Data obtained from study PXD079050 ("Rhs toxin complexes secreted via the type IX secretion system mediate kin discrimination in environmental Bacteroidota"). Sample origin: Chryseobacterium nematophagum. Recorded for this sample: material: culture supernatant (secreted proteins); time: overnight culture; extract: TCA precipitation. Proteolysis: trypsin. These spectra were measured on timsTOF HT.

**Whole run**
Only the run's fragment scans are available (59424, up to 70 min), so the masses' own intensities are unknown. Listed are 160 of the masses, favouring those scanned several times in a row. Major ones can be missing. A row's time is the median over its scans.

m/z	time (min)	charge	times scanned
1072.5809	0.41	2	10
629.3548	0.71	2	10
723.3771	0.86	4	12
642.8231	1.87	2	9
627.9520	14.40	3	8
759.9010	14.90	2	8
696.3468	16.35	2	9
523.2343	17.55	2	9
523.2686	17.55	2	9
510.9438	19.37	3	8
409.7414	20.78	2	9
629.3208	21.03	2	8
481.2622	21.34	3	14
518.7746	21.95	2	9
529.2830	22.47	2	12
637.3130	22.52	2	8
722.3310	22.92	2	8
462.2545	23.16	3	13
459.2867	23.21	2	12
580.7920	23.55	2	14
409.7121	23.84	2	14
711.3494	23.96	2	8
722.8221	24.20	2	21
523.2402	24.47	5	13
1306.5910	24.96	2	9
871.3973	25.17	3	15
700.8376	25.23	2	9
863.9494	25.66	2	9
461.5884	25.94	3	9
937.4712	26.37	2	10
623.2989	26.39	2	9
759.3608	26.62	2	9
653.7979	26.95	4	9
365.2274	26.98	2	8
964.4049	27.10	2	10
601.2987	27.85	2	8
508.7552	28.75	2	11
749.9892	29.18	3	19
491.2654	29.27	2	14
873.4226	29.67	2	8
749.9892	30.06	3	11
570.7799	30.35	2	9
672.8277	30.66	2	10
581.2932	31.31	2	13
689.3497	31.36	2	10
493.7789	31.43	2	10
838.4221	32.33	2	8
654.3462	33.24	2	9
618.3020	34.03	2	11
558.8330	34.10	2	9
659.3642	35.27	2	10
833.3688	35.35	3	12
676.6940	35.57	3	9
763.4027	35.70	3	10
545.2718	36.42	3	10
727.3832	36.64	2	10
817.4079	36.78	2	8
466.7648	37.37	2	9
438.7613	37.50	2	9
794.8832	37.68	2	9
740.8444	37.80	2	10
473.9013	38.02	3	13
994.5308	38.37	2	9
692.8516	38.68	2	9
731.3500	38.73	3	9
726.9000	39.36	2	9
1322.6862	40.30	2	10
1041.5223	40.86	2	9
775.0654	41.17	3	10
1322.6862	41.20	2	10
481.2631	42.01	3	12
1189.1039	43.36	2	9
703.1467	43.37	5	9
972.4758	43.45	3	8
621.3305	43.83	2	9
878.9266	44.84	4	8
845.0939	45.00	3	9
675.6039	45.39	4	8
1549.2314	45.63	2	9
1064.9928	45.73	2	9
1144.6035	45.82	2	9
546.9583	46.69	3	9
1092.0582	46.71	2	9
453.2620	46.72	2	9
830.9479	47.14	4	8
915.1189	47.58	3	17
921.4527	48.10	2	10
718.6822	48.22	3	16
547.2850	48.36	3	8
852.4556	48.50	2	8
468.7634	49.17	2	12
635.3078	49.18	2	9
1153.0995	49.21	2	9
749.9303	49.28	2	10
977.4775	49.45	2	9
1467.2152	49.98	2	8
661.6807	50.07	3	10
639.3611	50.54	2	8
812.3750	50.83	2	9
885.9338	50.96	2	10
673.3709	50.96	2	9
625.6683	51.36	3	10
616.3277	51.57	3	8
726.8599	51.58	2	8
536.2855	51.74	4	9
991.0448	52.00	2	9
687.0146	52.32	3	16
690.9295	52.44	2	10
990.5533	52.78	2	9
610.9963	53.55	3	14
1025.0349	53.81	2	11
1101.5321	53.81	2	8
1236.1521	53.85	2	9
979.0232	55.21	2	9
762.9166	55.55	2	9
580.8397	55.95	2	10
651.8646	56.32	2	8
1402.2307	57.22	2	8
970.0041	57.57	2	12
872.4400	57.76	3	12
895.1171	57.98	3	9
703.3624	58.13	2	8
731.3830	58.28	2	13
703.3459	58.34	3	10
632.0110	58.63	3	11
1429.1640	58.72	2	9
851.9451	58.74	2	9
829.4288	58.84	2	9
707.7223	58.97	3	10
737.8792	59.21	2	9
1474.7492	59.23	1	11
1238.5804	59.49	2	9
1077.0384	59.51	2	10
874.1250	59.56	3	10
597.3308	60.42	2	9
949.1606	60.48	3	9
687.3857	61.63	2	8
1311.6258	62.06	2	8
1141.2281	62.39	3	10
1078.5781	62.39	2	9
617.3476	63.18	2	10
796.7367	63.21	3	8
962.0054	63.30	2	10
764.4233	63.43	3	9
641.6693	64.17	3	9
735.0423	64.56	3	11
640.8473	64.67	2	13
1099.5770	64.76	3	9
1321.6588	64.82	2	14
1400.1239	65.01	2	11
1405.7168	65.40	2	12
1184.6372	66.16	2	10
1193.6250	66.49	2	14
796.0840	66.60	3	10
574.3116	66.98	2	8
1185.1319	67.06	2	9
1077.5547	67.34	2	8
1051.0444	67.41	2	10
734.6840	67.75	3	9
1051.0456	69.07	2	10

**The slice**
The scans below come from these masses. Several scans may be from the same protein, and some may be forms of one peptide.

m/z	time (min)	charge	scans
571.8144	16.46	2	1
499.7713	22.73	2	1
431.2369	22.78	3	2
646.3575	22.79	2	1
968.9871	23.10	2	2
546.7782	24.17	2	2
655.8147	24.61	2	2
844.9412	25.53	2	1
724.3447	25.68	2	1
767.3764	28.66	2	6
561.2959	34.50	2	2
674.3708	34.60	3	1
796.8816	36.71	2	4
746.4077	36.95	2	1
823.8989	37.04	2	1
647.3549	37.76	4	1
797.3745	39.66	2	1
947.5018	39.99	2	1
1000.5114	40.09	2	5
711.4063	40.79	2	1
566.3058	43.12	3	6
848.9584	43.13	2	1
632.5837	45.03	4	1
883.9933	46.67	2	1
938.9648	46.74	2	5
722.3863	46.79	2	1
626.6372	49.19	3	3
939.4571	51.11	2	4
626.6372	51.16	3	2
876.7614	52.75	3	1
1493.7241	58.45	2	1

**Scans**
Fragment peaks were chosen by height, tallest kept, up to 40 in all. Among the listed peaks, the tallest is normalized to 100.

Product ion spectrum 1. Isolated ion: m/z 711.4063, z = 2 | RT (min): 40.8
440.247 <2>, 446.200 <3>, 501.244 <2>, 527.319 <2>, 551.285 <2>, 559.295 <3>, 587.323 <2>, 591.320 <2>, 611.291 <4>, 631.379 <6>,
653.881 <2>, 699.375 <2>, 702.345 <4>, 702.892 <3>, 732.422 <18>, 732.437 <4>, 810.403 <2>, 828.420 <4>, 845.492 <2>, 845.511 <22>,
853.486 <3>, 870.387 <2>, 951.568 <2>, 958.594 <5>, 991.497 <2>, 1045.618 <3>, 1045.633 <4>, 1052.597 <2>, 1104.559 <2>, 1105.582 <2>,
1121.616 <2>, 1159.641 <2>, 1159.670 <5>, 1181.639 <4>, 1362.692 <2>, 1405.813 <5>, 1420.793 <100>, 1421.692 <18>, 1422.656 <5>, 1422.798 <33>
Marked peaks:
631.379  y(6)
732.422  y(7) +T
845.511  y(8) +I
958.594  y(9) +L
1045.618  y(10) +S
1159.670  y(11) +N
446.200  b(4)-H2O
702.892  p-NH3²⁺
Top hit: VYNSLITGNLTVK
Confidence in the match: high
Could also be: none found

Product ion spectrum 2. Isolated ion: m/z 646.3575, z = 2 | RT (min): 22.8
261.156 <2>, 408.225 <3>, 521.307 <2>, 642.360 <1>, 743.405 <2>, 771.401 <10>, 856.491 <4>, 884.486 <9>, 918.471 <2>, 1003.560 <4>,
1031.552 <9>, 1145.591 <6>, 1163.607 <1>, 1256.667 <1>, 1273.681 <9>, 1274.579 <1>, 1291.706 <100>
Marked peaks:
261.156  y(2) +NK
408.225  y(3) +F
521.307  y(4) +I
642.360  b(5)
771.401  b(6) +E
884.486  b(7) +I
1031.552  b(8) +F
1145.591  b(9) +N
743.405  a(6)
856.491  a(7)
1003.560  a(8)
1291.706  p
Top hit: RKEEVEIFNK
Confidence in the match: high
Could also be: none found

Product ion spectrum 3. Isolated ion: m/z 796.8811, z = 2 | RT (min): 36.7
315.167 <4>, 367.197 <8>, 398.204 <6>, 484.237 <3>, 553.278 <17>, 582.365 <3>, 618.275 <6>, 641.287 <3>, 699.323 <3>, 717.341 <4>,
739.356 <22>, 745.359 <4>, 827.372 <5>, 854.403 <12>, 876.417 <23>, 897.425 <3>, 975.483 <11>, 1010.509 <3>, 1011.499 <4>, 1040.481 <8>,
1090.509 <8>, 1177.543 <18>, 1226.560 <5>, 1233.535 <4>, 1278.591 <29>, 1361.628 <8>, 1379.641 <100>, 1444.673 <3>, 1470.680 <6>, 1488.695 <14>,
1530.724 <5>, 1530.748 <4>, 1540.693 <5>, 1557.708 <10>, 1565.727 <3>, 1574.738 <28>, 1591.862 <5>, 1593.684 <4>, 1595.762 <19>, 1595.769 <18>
Marked peaks:
367.197  y(3) +GYK
553.278  y(4) +W
739.356  y(5) +W
876.417  y(6) +H
975.483  y(7) +V
1090.509  y(8) +D
1177.543  y(9) +S
1278.591  y(10) +T
1379.641  y(11) +T
315.167  b(3) +NVT
618.275  b(6) +TSD
717.341  b(7) +V
854.403  b(8) +H
1040.481  b(9) +W
1226.560  b(10) +W
1361.628  y(11)-H2O
398.204  b(4)-H2O
Top hit: NVTTSDVHWWGYK
Confidence in the match: high
Could also be: none found

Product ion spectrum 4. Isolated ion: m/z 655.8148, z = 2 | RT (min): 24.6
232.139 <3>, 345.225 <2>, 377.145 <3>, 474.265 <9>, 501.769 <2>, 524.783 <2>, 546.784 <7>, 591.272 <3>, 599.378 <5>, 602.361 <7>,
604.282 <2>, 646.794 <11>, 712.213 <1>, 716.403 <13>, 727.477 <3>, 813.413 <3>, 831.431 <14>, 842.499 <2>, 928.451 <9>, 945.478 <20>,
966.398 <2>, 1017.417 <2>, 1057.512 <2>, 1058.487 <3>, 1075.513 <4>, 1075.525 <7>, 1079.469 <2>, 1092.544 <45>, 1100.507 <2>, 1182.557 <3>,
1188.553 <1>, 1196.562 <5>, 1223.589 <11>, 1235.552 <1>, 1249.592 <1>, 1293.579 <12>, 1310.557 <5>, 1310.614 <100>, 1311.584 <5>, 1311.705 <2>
Marked peaks:
232.139  y(2) +GR
345.225  y(3) +I
474.265  y(4) +E
602.361  y(5) +K
716.403  y(6) +N
831.431  y(7) +D
945.478  y(8) +N
1092.544  y(9) +F
546.784  y(9)²⁺
1223.589  y(10) +M
966.398  b(8)
1079.469  b(9) +I
813.413  y(7)-H2O
928.451  y(8)-NH3
1075.513  y(9)-NH3
646.794  p-H2O²⁺
1310.614  p
377.145  internal-FND
Top hit: SMFNDNKEIGR
Confidence in the match: high
Could also be: none found

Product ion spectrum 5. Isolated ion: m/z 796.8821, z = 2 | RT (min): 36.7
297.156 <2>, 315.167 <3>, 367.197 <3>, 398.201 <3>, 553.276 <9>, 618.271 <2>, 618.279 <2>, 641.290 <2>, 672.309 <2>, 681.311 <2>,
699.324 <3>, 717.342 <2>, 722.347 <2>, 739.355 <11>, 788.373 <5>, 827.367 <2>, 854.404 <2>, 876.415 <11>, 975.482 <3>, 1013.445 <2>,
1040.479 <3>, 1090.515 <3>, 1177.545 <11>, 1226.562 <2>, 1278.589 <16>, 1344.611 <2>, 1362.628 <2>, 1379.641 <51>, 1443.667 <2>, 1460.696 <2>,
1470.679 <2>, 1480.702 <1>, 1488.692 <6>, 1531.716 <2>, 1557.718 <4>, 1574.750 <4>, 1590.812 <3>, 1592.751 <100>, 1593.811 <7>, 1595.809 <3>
The same precursor as scan 3 and at about the same time. Shared peaks include that scan's y(4), y(5), y(6), y(7), y(8), y(9), y(10) and y(11).
Marked peaks:
367.197  y(3) +GYK
553.276  y(4) +W
739.355  y(5) +W
876.415  y(6) +H
975.482  y(7) +V
1090.515  y(8) +D
1177.545  y(9) +S
1278.589  y(10) +T
1379.641  y(11) +T
315.167  b(3) +NVT
618.271  b(6) +TSD
717.342  b(7) +V
854.404  b(8) +H
1040.479  b(9) +W
1226.562  b(10) +W
681.311  y(11)-H2O²⁺
1460.696  y(12)-H2O
297.156  b(3)-H2O
398.201  b(4)-H2O
699.324  b(7)-H2O
788.373  p-NH3²⁺
1592.751  p
Top hit: NVTTSDVHWWGYK
Confidence in the match: high
Could also be: none found

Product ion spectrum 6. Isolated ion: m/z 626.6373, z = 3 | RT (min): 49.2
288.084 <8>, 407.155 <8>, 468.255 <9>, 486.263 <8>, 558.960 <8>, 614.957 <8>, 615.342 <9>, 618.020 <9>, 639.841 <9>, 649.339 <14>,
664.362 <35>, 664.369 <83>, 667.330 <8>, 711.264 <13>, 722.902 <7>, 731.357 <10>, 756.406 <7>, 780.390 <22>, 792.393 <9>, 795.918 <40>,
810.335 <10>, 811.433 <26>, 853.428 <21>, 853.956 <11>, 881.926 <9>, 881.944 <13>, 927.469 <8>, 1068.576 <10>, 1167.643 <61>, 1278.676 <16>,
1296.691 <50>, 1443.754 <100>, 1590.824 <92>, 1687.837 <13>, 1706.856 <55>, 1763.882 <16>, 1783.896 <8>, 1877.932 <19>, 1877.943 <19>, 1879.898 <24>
Marked peaks:
664.369  y(6)
811.433  y(7) +F
1068.576  y(9) +EK
1167.643  y(10) +V
1296.691  y(11) +E
1443.754  y(12) +F
1590.824  y(13) +F
795.918  y(13)²⁺
853.428  y(14)²⁺ +D
881.944  y(15)²⁺ +G
288.084  b(3) +N[+0.9840]GD
711.264  b(6) +FFE
810.335  b(7) +V
1278.676  y(11)-H2O
639.841  y(11)-H2O²⁺
1687.837  y(14)-H2O
Top hit: N[+0.9840]GDFFEVEKFPTATFK
Confidence in the match: high
Could also be: none found

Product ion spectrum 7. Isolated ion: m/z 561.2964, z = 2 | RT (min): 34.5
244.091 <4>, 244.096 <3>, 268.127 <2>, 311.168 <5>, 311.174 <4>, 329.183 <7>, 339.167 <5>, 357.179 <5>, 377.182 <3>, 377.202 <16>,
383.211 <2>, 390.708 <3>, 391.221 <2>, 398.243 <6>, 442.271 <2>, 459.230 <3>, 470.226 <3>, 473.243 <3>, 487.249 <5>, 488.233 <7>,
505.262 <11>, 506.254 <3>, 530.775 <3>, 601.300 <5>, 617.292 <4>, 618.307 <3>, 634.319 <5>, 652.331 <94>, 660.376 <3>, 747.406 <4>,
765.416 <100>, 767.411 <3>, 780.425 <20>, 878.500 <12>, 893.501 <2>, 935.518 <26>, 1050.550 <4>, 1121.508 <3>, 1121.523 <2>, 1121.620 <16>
Marked peaks:
377.202  y(3) +TEK
505.262  y(4) +Q
652.331  y(5) +F
765.416  y(6) +I
383.211  y(6)²⁺
878.500  y(7) +L
935.518  y(8) +G
1050.550  y(9) +D
244.091  b(3) +ADG
357.179  b(4) +L
487.249  y(4)-H2O
488.233  y(4)-NH3
634.319  y(5)-H2O
747.406  y(6)-H2O
339.167  b(4)-H2O
329.183  a(4)
377.182  internal-FQT
Top hit: ADGLIFQTEK
Confidence in the match: high
Could also be: none found

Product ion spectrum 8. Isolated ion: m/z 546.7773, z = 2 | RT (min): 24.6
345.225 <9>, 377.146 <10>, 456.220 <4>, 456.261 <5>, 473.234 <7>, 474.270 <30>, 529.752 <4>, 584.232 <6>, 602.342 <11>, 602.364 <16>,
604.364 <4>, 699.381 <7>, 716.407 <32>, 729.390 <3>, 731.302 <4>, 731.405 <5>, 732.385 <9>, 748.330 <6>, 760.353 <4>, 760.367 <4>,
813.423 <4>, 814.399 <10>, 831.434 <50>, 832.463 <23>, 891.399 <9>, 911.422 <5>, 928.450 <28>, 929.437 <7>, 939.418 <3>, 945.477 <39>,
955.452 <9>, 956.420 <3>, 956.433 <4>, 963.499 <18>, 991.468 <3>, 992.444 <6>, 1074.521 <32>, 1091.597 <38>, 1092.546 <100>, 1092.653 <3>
Compared with scan 4, the neutral mass is about 218.08 Da lighter. Shared peaks include scan 4's y(3), y(4), y(5), y(6), y(7) and y(8). Shifted by that mass: scan 4's b(8) to 748.330 (b(6) here).
Marked peaks:
345.225  y(3) +IGR
474.270  y(4) +E
602.364  y(5) +K
716.407  y(6) +N
831.434  y(7) +D
945.477  y(8) +N
377.146  b(3) +FND
748.330  b(6) +NKE
456.261  y(4)-H2O
699.381  y(6)-NH3
813.423  y(7)-H2O
814.399  y(7)-NH3
928.450  y(8)-NH3
731.302  b(6)-NH3
1092.546  p
Top hit: FNDNKEIGR
Confidence in the match: high
Could also be: none found

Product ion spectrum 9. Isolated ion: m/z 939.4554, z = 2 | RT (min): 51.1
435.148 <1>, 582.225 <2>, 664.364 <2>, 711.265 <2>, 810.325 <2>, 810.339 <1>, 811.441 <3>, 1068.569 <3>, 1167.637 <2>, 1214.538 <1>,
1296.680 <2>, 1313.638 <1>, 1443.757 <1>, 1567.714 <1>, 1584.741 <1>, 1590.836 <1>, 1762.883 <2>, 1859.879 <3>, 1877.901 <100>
The same neutral mass as scan 6, at another charge, but 2 min later. The peaks in common include that scan's b(7), y(6), y(7), y(9), y(10), y(11), y(12) and y(13).
Marked peaks:
664.364  y(6)
811.441  y(7) +F
1068.569  y(9) +EK
1167.637  y(10) +V
1296.680  y(11) +E
1443.757  y(12) +F
1590.836  y(13) +F
1762.883  y(15) +GD
435.148  b(4)
582.225  b(5) +F
711.265  b(6) +E
810.325  b(7) +V
1214.538  b(10) +EKF
1584.741  b(14)
1567.714  b(14)-NH3
1877.901  p
Top hit: N[+0.9840]GDFFEVEKFPTATFK
Confidence in the match: high
Could also be: none found

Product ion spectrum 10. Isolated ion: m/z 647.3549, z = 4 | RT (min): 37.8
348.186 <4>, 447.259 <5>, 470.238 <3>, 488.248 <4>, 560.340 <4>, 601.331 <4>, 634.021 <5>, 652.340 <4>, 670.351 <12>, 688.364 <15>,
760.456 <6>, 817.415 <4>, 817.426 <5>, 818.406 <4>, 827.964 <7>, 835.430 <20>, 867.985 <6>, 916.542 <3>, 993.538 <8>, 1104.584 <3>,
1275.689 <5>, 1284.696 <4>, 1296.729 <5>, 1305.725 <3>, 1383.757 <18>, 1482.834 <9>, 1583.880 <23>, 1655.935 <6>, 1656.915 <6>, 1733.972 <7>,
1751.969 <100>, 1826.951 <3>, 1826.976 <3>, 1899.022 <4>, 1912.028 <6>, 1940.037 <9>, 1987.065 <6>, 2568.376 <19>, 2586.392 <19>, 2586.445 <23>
Marked peaks:
348.186  y(3) +SNK
447.259  y(4) +V
560.340  y(5) +L
760.456  y(7) +IS
916.542  y(9) +GV
1296.729  y(12) +HDK
1383.757  y(13) +S
1482.834  y(14) +V
1583.880  y(15) +T
827.964  y(16)²⁺ +A
1751.969  y(17) +P
1899.022  y(18) +F
993.538  y(19)²⁺ +S
488.248  b(5)
601.331  b(6) +I
688.364  b(7) +S
835.430  b(8) +F
1104.584  b(11) +PAT
1826.951  b(18)
1940.037  b(19) +I
1733.972  y(17)-H2O
867.985  y(17)-NH3²⁺
470.238  b(5)-H2O
670.351  b(7)-H2O
817.415  b(8)-H2O
818.406  b(8)-NH3
1912.028  a(19)
2586.392  p
Top hit: GKTNSISFPATVSHDKGVISLVSNK
Confidence in the match: high
Could also be: none found

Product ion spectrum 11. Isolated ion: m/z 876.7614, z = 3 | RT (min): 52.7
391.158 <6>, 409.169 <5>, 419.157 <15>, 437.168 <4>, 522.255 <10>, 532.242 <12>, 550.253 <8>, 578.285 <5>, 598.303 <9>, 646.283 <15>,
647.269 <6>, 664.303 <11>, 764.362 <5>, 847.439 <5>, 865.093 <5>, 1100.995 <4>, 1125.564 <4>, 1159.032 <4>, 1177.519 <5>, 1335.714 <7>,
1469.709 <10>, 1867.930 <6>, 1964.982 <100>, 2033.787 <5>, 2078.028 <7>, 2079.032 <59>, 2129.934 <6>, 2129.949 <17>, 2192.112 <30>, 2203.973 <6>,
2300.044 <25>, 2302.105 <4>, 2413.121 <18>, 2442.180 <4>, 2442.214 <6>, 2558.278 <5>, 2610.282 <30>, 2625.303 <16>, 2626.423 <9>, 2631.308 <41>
Marked peaks:
1469.709  y(13)
1867.930  y(17)
1964.982  y(18) +P
2079.032  y(19) +N
2192.112  y(20) +L
2442.214  y(22) +SY
437.168  b(4)
550.253  b(5) +L
664.303  b(6) +N
419.157  b(4)-H2O
532.242  b(5)-H2O
646.283  b(6)-H2O
647.269  b(6)-NH3
409.169  a(4)
522.255  a(5)
Top hit: EGSYLNPGDILTFTNEKIEGDSTK
Confidence in the match: fairly high
Could also be: none found

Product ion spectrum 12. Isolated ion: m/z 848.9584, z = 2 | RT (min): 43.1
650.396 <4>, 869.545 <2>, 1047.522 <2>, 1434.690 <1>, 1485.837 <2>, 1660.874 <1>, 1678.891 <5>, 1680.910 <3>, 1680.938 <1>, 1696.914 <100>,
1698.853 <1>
Marked peaks:
650.396  y(6)
1047.522  b(9)
Top hit: EIGRFDLTDIPPAPR
Confidence in the match: low
Could also be: none found

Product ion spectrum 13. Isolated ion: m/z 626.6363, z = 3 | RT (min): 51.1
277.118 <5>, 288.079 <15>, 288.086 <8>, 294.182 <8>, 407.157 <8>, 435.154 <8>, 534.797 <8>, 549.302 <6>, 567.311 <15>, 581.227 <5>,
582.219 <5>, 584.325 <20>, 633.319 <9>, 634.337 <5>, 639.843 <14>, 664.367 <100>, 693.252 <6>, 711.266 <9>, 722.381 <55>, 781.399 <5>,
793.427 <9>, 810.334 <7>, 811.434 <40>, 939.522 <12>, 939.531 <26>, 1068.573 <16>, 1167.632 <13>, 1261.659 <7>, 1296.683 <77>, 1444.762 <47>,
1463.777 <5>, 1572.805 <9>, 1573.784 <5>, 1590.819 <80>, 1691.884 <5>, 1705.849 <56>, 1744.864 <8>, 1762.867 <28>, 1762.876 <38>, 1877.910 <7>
Same precursor as scan 6, but 2 min later. The peaks in common include scan 6's b(6), b(7), y(6), y(7), y(9), y(10), y(11) and y(13).
Marked peaks:
294.182  y(2) +FK
567.311  y(5) +TAT
664.367  y(6) +P
811.434  y(7) +F
939.531  y(8) +K
1068.573  y(9) +E
534.797  y(9)²⁺
1167.632  y(10) +V
584.325  y(10)²⁺
1296.683  y(11) +E
722.381  y(12)²⁺ +F
1590.819  y(13) +F
1705.849  y(14) +D
1762.867  y(15) +G
288.086  b(3) +N[+0.9840]GD
435.154  b(4) +F
582.219  b(5) +F
711.266  b(6) +E
810.334  b(7) +V
549.302  y(5)-H2O
793.427  y(7)-H2O
639.843  y(11)-H2O²⁺
1572.805  y(13)-H2O
1573.784  y(13)-NH3
1744.864  y(15)-H2O
693.252  b(6)-H2O
407.157  a(4)
1877.910  p
277.118  internal-FE
Top hit: N[+0.9840]GDFFEVEKFPTATFK
Confidence in the match: fairly high
Could also be: none found

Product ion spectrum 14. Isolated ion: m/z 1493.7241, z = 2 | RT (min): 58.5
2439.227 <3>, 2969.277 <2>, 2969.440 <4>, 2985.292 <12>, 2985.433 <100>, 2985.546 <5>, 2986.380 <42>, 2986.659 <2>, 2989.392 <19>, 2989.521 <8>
Marked peaks: none
Top hit: GNQLVGGTFVLDMTSINATDLSGEYQQK
Confidence in the match: low
Could also be: none found

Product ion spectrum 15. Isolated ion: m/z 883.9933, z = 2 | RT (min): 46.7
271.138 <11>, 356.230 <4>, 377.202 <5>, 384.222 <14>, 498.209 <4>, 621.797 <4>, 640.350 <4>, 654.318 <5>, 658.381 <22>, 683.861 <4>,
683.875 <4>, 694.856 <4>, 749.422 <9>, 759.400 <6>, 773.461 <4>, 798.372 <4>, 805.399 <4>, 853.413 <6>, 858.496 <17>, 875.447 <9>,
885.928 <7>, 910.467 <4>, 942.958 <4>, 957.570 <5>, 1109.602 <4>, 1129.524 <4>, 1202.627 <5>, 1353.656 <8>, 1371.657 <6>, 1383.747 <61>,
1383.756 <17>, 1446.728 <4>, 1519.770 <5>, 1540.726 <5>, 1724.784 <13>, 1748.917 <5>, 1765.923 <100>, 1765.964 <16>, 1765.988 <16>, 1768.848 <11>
Marked peaks:
377.202  y(3) +TEK
658.381  y(6) +PAL
858.496  y(8) +SL
957.570  y(9) +V
1383.747  y(13)
271.138  b(3) +GVN
384.222  b(4) +L
1109.602  b(11)
683.861  y(13)-NH3²⁺
356.230  a(4)
Top hit: GVNLPNTNVSLPALTEK
Confidence in the match: fairly high
Could also be: none found

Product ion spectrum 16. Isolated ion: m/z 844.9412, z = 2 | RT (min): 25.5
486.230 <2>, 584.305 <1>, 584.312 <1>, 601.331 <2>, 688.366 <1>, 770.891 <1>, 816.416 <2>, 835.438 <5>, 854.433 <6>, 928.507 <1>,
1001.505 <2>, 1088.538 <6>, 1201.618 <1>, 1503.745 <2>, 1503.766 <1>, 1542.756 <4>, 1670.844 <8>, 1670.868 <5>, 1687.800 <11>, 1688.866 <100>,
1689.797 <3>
Relative to scan 10, the neutral mass is about 897.52 Da lighter. Shared peaks include scan 10's b(6), b(7) and b(8). Moved by the same mass: that scan's y(13) to 486.230 (y(4) here), y(17) to 854.433 (y(8) here), y(18) to 1001.505 (y(9) here).
Marked peaks:
486.230  y(4)
854.433  y(8)
1001.505  y(9) +F
1088.538  y(10) +S
1201.618  y(11) +I
1503.745  y(14) +TNS
816.416  y(15)²⁺ +K
601.331  b(6)
688.366  b(7) +S
835.438  b(8) +F
1542.756  b(15)
584.305  b(6)-NH3
1688.866  p
Top hit: GKTNSISFPATVSHDK
Confidence in the match: high
Could also be: none found

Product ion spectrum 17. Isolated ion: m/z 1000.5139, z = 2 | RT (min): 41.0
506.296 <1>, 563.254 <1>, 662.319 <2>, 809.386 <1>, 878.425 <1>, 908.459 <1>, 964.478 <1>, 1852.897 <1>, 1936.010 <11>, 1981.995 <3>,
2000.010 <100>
Marked peaks:
506.296  y(4)
964.478  y(8)
563.254  b(5)
662.319  b(6) +V
809.386  b(7) +F
908.459  b(8) +V
2000.010  p
Top hit: STMKDVFVKDDIDM[+15.9949]LVK
Confidence in the match: fairly high
Could also be: none found

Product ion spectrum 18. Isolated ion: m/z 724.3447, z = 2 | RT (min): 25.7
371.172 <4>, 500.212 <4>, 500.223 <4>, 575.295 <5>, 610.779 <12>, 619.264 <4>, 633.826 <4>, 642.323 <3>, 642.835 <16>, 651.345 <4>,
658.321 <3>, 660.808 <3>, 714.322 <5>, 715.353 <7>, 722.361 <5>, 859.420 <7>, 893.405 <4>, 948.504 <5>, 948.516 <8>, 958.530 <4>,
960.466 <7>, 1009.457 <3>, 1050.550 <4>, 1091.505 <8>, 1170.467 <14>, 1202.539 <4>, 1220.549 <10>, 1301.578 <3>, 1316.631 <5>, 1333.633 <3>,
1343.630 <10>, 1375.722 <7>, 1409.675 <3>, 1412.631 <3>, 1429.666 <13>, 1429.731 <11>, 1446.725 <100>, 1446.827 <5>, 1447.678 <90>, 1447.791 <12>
Marked peaks:
575.295  y(4)
722.361  y(5) +F
859.420  y(6) +H
960.466  y(7) +T
1091.505  y(8) +M
1220.549  y(9) +E
610.779  y(9)²⁺
1333.633  y(10) +I
1301.578  b(10)
1202.539  y(9)-H2O
658.321  y(10)-H2O²⁺
1447.678  p
Top hit: NIEMTHFYQHK
Confidence in the match: high
Could also be: none found

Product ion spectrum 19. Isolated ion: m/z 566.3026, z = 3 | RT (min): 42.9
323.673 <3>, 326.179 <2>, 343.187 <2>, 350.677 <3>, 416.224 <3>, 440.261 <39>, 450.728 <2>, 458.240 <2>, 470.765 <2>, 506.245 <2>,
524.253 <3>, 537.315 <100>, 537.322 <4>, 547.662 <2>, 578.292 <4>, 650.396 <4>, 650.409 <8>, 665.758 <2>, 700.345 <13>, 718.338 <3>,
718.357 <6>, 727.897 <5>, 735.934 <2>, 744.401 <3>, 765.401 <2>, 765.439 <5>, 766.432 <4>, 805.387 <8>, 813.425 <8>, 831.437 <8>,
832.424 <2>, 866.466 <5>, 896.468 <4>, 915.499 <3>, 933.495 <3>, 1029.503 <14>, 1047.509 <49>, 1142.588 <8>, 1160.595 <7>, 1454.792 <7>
Marked peaks:
440.261  y(4)
537.315  y(5) +P
650.396  y(6) +I
765.439  y(7) +D
866.466  y(8) +T
1454.792  y(13)
727.897  y(13)²⁺
718.357  b(6)
831.437  b(7) +L
416.224  b(7)²⁺
1047.509  b(9) +TD
524.253  b(9)²⁺
1160.595  b(10) +I
326.179  y(3)-NH3
700.345  b(6)-H2O
350.677  b(6)-H2O²⁺
813.425  b(7)-H2O
458.240  b(8)-NH3²⁺
1029.503  b(9)-H2O
1142.588  b(10)-H2O
Top hit: EIGRFDLTDIPPAPR
Confidence in the match: high
Could also be: none found

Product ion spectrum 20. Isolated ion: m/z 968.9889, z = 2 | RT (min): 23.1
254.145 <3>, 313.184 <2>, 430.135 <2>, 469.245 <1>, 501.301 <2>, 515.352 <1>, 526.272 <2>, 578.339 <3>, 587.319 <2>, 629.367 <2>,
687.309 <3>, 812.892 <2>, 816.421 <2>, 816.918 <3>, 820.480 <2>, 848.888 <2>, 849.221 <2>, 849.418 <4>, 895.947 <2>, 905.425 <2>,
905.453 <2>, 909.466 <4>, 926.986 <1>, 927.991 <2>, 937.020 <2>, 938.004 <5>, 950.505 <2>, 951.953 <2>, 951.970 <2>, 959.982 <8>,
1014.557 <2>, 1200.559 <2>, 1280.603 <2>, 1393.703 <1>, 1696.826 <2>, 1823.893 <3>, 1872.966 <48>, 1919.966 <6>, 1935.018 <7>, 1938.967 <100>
Marked peaks:
578.339  y(4)
820.480  y(6) +IE
1280.603  y(10)
1393.703  y(11) +L
812.892  y(14)²⁺ +SSG
1823.893  y(16) +QA
313.184  b(3) +IQA
895.947  b(16)²⁺
1014.557  y(8)-CH4SO
469.245  b(5)-H2O
526.272  b(6)-H2O
959.982  p-H2O²⁺
Top hit: IQASSGLSDEEIERM[+15.9949]KK
Confidence in the match: fairly high
Could also be: none found

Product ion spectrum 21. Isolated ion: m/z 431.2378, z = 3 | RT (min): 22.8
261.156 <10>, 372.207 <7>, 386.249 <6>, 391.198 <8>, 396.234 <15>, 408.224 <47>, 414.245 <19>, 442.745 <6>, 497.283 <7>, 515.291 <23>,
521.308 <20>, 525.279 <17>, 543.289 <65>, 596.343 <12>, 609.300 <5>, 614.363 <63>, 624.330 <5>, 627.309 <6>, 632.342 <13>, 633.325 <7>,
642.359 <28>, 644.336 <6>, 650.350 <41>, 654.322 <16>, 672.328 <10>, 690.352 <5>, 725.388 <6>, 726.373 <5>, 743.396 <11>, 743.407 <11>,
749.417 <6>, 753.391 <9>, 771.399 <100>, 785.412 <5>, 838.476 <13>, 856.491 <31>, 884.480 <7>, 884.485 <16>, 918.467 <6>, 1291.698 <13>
The same neutral mass as scan 2, in a different charge state and at about the same time. The peaks in common include that scan's b(5), b(6), b(7), y(2), y(3) and y(4).
Marked peaks:
261.156  y(2) +NK
408.224  y(3) +F
521.308  y(4) +I
650.350  y(5) +E
749.417  y(6) +V
414.245  b(3) +RKE
543.289  b(4) +E
642.359  b(5) +V
771.399  b(6) +E
884.485  b(7) +I
442.745  b(7)²⁺
391.198  y(3)-NH3
632.342  y(5)-H2O
633.325  y(5)-NH3
396.234  b(3)-H2O
525.279  b(4)-H2O
753.391  b(6)-H2O
386.249  a(3)
515.291  a(4)
614.363  a(5)
743.407  a(6)
856.491  a(7)
1291.698  p
Top hit: RKEEVEIFNK
Confidence in the match: high
Could also be: none found

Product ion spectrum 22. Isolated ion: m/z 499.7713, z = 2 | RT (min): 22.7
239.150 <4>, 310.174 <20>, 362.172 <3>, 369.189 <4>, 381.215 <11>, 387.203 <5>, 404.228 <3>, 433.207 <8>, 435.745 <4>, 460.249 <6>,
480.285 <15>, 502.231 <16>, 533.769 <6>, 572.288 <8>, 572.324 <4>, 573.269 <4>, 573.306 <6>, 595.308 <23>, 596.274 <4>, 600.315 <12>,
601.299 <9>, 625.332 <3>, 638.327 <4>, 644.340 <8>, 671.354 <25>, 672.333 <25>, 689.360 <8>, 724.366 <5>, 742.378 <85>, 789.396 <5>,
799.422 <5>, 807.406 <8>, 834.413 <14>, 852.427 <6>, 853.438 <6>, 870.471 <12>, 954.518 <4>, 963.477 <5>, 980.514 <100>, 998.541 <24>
Marked peaks:
310.174  y(2) +YK
381.215  y(3) +A
480.285  y(4) +V
595.308  y(5) +D
742.378  y(6) +F
870.471  y(7) +K
435.745  y(7)²⁺
404.228  b(3) +QKF
689.360  b(6) +DVA
852.427  b(7) +Y
724.366  y(6)-H2O
853.438  y(7)-NH3
239.150  b(2)-H2O
387.203  b(3)-NH3
502.231  b(4)-NH3
600.315  b(5)-H2O
601.299  b(5)-NH3
671.354  b(6)-H2O
672.333  b(6)-NH3
834.413  b(7)-H2O
362.172  internal-FDV
433.207  internal-FDVA
Top hit: QKFDVAYK
Confidence in the match: high
Could also be: none found

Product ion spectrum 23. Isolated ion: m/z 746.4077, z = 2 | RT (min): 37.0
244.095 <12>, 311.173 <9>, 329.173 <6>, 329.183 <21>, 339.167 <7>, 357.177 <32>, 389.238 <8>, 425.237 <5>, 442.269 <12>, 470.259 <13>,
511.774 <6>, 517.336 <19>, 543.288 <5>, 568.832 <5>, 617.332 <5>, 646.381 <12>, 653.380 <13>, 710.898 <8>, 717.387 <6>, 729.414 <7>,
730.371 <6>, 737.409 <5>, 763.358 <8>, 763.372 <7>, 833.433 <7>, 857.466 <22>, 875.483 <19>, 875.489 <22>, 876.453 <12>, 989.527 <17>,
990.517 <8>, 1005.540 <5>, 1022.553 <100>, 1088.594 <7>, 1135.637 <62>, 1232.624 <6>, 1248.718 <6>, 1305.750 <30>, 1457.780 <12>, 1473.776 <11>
Against scan 7, this peptide measures about 370.22 Da heavier. The peaks in common include that scan's b(3) and b(4). Moved by the same mass: scan 7's y(4) to 875.483 (y(7) here), y(5) to 1022.553 (y(8) here), y(6) to 1135.637 (y(9) here), y(7) to 1248.718 (y(10) here), y(8) to 1305.750 (y(11) here).
Marked peaks:
389.238  y(3) +Q[+0.9840]LK
517.336  y(4) +K
646.381  y(5) +E
875.483  y(7) +QT
1022.553  y(8) +F
511.774  y(8)²⁺
1135.637  y(9) +I
1248.718  y(10) +L
1305.750  y(11) +G
653.380  y(11)²⁺
710.898  y(12)²⁺ +D
244.095  b(3) +ADG
357.177  b(4) +L
470.259  b(5) +I
617.332  b(6) +F
1232.624  b(11)
729.414  y(6)-H2O
857.466  y(7)-H2O
1005.540  y(8)-NH3
339.167  b(4)-H2O
543.288  b(10)-H2O²⁺
329.183  a(4)
442.269  a(5)
737.409  p-H2O²⁺
Top hit: ADGLIFQTEKQ[+0.9840]LK
Confidence in the match: high
Could also be: none found

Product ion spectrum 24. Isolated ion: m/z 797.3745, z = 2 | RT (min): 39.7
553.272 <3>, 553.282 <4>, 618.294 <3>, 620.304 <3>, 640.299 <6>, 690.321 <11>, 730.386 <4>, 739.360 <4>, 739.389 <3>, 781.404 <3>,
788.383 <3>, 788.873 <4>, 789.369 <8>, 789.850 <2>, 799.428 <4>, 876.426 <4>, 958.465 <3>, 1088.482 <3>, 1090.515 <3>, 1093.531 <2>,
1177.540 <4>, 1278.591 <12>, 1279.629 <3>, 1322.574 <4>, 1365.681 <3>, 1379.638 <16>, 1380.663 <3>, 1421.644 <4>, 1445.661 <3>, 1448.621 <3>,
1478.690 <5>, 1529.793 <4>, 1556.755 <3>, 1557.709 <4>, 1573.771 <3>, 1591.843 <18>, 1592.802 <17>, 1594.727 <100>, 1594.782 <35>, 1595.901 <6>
Compared with scan 5, the neutral mass is about 0.98 Da heavier. Shared peaks include scan 5's y(4), y(5), y(6), y(8), y(9), y(10) and y(11).
Marked peaks:
553.272  y(4)
739.360  y(5) +W
876.426  y(6) +H
1090.515  y(8) +DV
1177.540  y(9) +S
1278.591  y(10) +T
1379.638  y(11) +T
690.321  y(11)²⁺
1478.690  y(12) +V
958.465  y(7)-NH3
Top hit: N[+0.9840]VTTSDVHWWGYK
Confidence in the match: medium
Could also be: NVTTSDVHWWGYK isolated at M+1 (very low)
Either deamidation, or the instrument picked a heavier isotope.

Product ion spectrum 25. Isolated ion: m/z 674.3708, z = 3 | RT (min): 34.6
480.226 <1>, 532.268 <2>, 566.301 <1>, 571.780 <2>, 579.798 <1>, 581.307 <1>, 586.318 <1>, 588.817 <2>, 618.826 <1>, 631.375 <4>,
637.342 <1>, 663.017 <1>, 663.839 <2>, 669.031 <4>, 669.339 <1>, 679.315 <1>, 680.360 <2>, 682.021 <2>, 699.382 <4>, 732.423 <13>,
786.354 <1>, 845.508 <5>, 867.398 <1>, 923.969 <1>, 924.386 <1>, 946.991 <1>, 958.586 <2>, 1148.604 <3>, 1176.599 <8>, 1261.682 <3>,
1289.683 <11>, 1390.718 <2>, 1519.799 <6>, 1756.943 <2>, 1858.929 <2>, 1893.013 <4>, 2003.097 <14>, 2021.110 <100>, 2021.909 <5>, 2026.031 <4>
Compared with scan 1, the neutral mass is about 599.29 Da heavier. Shared peaks include that scan's y(6), y(7), y(8) and y(9).
Marked peaks:
631.375  y(6)
732.423  y(7) +T
845.508  y(8) +I
958.586  y(9) +L
1893.013  y(17)
946.991  y(17)²⁺
699.382  b(6)
532.268  b(9)²⁺ +YNS
1176.599  b(10) +L
1289.683  b(11) +I
1390.718  b(12) +T
480.226  b(8)-NH3²⁺
579.798  b(10)-H2O²⁺
1148.604  a(10)
1261.682  a(11)
2021.110  p
Top hit: KNNDKVYNSLITGNLTVK
Confidence in the match: fairly high
Could also be: none found

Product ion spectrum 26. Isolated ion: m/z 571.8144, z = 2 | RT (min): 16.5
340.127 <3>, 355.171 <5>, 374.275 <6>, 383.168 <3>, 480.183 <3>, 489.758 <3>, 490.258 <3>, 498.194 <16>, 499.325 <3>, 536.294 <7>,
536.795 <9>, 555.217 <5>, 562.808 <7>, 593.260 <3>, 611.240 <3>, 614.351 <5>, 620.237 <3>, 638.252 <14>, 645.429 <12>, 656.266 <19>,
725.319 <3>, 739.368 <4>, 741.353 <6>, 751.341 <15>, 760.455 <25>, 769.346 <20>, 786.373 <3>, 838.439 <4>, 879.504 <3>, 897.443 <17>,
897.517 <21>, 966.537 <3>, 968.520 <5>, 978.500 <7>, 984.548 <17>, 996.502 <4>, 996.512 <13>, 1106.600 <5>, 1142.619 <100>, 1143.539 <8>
Marked peaks:
374.275  y(3) +KVK
645.429  y(6) +GTI
760.455  y(7) +D
897.517  y(8) +H
984.548  y(9) +S
536.294  y(10)²⁺ +S
383.168  b(4)
498.194  b(5) +D
555.217  b(6) +G
656.266  b(7) +T
769.346  b(8) +I
897.443  b(9) +K
996.512  b(10) +V
879.504  y(8)-H2O
966.537  y(9)-H2O
480.183  b(5)-H2O
638.252  b(7)-H2O
751.341  b(8)-H2O
978.500  b(10)-H2O
489.758  b(10)-H2O²⁺
355.171  a(4)
741.353  a(8)
968.520  a(10)
562.808  p-H2O²⁺
1142.619  p
340.127  internal-SHD
490.258  b(10)-H2O²⁺ 13C
536.795  y(10)²⁺ 13C
Top hit: ASSHDGTIKVK
Confidence in the match: high
Could also be: none found

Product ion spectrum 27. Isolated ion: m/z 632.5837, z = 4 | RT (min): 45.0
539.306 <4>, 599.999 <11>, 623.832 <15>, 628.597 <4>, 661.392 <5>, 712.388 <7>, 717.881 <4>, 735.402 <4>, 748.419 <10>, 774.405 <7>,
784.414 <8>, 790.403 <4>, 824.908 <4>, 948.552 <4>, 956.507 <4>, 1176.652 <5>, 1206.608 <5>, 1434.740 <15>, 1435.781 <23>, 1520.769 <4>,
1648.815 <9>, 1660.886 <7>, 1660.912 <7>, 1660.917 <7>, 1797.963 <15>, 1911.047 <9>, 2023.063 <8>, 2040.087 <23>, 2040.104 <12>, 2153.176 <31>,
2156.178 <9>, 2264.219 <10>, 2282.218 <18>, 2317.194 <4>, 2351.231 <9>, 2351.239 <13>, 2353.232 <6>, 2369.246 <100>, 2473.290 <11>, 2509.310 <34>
Marked peaks:
661.392  y(5)
748.419  y(6) +S
948.552  y(8) +SI
1206.608  y(10) +EE
1434.740  y(12) +EV
717.881  y(12)²⁺
774.405  y(13)²⁺ +I
1660.912  y(14) +L
1797.963  y(15) +H
599.999  y(15)³⁺
1911.047  y(16) +I
2040.087  y(17) +E
2153.176  y(18) +L
2282.218  y(19) +E
2369.246  y(20) +S
790.403  b(14)²⁺
2023.063  y(17)-NH3
2264.219  y(19)-H2O
2351.231  y(20)-H2O
1648.815  b(15)-H2O
824.908  b(15)-H2O²⁺
Top hit: GTSELEIHLIEVEESISKKEEK
Confidence in the match: high
Could also be: none found

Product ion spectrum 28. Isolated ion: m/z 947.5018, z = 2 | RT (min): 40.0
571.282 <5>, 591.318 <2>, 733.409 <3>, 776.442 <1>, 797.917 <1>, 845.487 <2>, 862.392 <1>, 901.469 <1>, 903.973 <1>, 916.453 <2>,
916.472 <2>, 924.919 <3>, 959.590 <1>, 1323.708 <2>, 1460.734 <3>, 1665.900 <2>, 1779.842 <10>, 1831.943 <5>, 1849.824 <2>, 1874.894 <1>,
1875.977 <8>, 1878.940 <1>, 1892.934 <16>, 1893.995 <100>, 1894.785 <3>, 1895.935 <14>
Marked peaks:
733.409  y(7)
959.590  y(9) +LI
1323.708  y(12) +YNS
1665.900  y(15) +DKV
571.282  b(5)
1893.995  p
Top hit: NNDKVYNSLITGN[+0.9840]LTVK
Confidence in the match: low
Could also be: none found

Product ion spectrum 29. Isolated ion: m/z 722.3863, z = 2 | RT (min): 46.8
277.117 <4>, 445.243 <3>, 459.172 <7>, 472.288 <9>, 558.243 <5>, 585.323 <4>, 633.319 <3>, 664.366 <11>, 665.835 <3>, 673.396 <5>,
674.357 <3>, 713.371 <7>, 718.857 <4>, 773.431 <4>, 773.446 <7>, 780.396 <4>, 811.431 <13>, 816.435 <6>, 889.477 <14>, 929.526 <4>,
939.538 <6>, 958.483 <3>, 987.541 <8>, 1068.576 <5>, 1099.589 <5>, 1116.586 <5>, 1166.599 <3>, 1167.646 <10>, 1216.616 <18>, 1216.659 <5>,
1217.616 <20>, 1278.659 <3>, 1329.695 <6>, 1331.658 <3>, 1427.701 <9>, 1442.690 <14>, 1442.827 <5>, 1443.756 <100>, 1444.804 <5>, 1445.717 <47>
Compared with scan 13, the neutral mass is about 434.13 Da lighter. Shared peaks include that scan's y(6), y(7), y(8), y(9) and y(10).
Marked peaks:
664.366  y(6)
811.431  y(7) +F
939.538  y(8) +K
1068.576  y(9) +E
1167.646  y(10) +V
277.117  b(2) +FE
633.319  b(5) +VEK
780.396  b(6) +F
1278.659  y(11)-H2O
713.371  p-H2O²⁺
1443.756  p
Top hit: FEVEKFPTATFK
Confidence in the match: fairly high
Could also be: none found

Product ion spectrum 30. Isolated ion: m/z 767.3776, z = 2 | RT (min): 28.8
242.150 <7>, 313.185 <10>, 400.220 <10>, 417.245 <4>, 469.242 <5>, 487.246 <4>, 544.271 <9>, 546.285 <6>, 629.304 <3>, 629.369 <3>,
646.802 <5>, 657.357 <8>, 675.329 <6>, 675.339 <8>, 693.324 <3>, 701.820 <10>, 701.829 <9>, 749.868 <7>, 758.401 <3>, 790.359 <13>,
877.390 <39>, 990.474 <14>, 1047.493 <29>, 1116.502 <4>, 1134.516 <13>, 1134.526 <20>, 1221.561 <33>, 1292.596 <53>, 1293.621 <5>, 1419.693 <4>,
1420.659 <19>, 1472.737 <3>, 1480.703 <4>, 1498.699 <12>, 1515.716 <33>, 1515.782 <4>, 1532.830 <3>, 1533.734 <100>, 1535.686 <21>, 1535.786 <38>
Relative to scan 20, this peptide measures about 403.22 Da lighter. The peaks in common include that scan's b(3). Shifted by that mass: that scan's y(10) to 877.390 (y(7) here), y(11) to 990.474 (y(8) here), y(16) to 1420.659 (y(13) here).
Marked peaks:
417.245  y(3) +IER
546.285  y(4) +E
675.329  y(5) +E
790.359  y(6) +D
877.390  y(7) +S
990.474  y(8) +L
1047.493  y(9) +G
1134.526  y(10) +S
1221.561  y(11) +S
1292.596  y(12) +A
646.802  y(12)²⁺
1420.659  y(13) +Q
242.150  b(2) +IQ
313.185  b(3) +A
400.220  b(4) +S
487.246  b(5) +S
544.271  b(6) +G
657.357  b(7) +L
1116.502  y(10)-H2O
701.829  y(13)-H2O²⁺
469.242  b(5)-H2O
1533.734  p
Top hit: IQASSGLSDEEIER
Confidence in the match: high
Could also be: none found

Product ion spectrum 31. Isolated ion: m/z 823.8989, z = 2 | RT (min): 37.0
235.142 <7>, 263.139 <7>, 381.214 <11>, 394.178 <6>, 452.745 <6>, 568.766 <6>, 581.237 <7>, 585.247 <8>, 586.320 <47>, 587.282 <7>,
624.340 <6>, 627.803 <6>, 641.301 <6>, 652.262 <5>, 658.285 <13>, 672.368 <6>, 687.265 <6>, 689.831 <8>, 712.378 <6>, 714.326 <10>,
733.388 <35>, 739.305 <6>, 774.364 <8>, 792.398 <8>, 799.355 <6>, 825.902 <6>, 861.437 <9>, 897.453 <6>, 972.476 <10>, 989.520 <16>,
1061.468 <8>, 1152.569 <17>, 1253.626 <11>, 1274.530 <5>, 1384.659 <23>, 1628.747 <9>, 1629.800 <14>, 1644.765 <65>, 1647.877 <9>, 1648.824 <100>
Marked peaks:
586.320  y(5)
733.388  y(6) +F
861.437  y(7) +Q
989.520  y(8) +Q
1152.569  y(9) +Y
1253.626  y(10) +T
1384.659  y(11) +M
774.364  y(12)²⁺ +Y
263.139  b(2) +VY
394.178  b(3) +M
658.285  b(5) +TY
1061.468  b(8) +QQF
972.476  y(8)-NH3
235.142  a(2)
Top hit: VYMTYQQFPQDVK
Confidence in the match: high
Could also be: none found

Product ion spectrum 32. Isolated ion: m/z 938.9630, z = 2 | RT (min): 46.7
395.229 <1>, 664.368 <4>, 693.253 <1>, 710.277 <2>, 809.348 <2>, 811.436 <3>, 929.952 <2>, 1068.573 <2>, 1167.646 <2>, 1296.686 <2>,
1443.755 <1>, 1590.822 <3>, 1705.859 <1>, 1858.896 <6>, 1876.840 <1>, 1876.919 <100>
Against scan 13, this peptide measures about 0.98 Da lighter. The peaks in common include scan 13's y(6), y(7), y(9), y(10), y(11), y(13) and y(14). Shifted by that mass: scan 13's b(6) to 710.277, b(7) to 809.348.
Marked peaks:
395.229  y(3) +TFK
664.368  y(6) +PTA
811.436  y(7) +F
1068.573  y(9) +EK
1167.646  y(10) +V
1296.686  y(11) +E
1443.755  y(12) +F
1590.822  y(13) +F
1705.859  y(14) +D
710.277  b(6)
809.348  b(7) +V
693.253  b(6)-NH3
929.952  p-H2O²⁺
1876.919  p
Top hit: NGDFFEVEKFPTATFK
Confidence in the match: high
Could also be: none found

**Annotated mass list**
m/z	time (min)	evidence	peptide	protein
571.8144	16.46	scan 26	ASSHDGTIKVK	YceI family protein (A0A3M7L7F7)
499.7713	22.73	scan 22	QKFDVAYK	YceI family protein (A0A3M7L7F7)
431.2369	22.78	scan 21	RKEEVEIFNK	dnaK
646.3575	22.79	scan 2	RKEEVEIFNK	dnaK
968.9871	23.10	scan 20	IQASSGLSDEEIERM[+15.9949]KK	dnaK
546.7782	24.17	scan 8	FNDNKEIGR	dnaK
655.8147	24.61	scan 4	SMFNDNKEIGR	dnaK
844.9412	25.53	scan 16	GKTNSISFPATVSHDK	YceI family protein (A0A3M7L7F7)
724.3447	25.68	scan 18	NIEMTHFYQHK	pyk
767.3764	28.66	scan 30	IQASSGLSDEEIER	dnaK
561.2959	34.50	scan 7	ADGLIFQTEK	dnaK
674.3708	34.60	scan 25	KNNDKVYNSLITGNLTVK	YceI family protein (A0A3M7L7F7)
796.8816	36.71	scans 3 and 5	NVTTSDVHWWGYK	YceI family protein (A0A3M7L7F7)
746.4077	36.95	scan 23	ADGLIFQTEKQ[+0.9840]LK	dnaK
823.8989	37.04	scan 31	VYMTYQQFPQDVK	pyk
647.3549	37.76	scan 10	GKTNSISFPATVSHDKGVISLVSNK	YceI family protein (A0A3M7L7F7)
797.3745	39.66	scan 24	N[+0.9840]VTTSDVHWWGYK (uncertain)	YceI family protein (A0A3M7L7F7)
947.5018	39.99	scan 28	NNDKVYNSLITGN[+0.9840]LTVK (uncertain)	YceI family protein (A0A3M7L7F7), if the peptide is right
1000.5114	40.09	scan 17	STMKDVFVKDDIDM[+15.9949]LVK	YceI family protein (A0A3M7L7F7)
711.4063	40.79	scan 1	VYNSLITGNLTVK	YceI family protein (A0A3M7L7F7)
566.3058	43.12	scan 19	EIGRFDLTDIPPAPR	dnaK
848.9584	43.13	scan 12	EIGRFDLTDIPPAPR (uncertain)	dnaK, if the peptide is right
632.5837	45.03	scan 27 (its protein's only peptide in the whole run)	GTSELEIHLIEVEESISKKEEK	DNA repair protein RecN (A0A3M7LGH7) (rests on one peptide)
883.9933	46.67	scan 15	GVNLPNTNVSLPALTEK	pyk
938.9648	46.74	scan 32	NGDFFEVEKFPTATFK	YceI family protein (A0A3M7L7F7)
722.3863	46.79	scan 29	FEVEKFPTATFK	YceI family protein (A0A3M7L7F7)
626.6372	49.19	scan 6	N[+0.9840]GDFFEVEKFPTATFK	YceI family protein (A0A3M7L7F7)
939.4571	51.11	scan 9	N[+0.9840]GDFFEVEKFPTATFK	YceI family protein (A0A3M7L7F7)
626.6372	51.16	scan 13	N[+0.9840]GDFFEVEKFPTATFK	YceI family protein (A0A3M7L7F7)
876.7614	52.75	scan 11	EGSYLNPGDILTFTNEKIEGDSTK	pyk
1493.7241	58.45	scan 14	GNQLVGGTFVLDMTSINATDLSGEYQQK (uncertain)	YceI family protein (A0A3M7L7F7), if the peptide is right

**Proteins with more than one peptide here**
- Scans 1, 3, 5, 6, 9, 10, 13, 16, 17, 22, 24, 25, 26, 29 and 32: 10 peptides of YceI family protein (D1632_13960, A0A3M7L7F7). These scans cover residues 21-33, 39-49, 91-106, 112-154 and 160-184 of its 188 residues. Scans 14 and 28 may belong here too.
- Scans 2, 4, 7, 8, 19, 20, 21, 23 and 30: 8 peptides of Chaperone protein DnaK (dnaK, A0A3M7LBM4). These scans cover residues 440-461, 495-511 and 523-545 of its 630 residues. Scan 12 may belong here too.
- Scans 11, 15, 18 and 31: 4 peptides of Pyruvate kinase (pyk, A0A3M7L7T1). These scans cover residues 83-119, 159-175 and 338-348 of its 481 residues.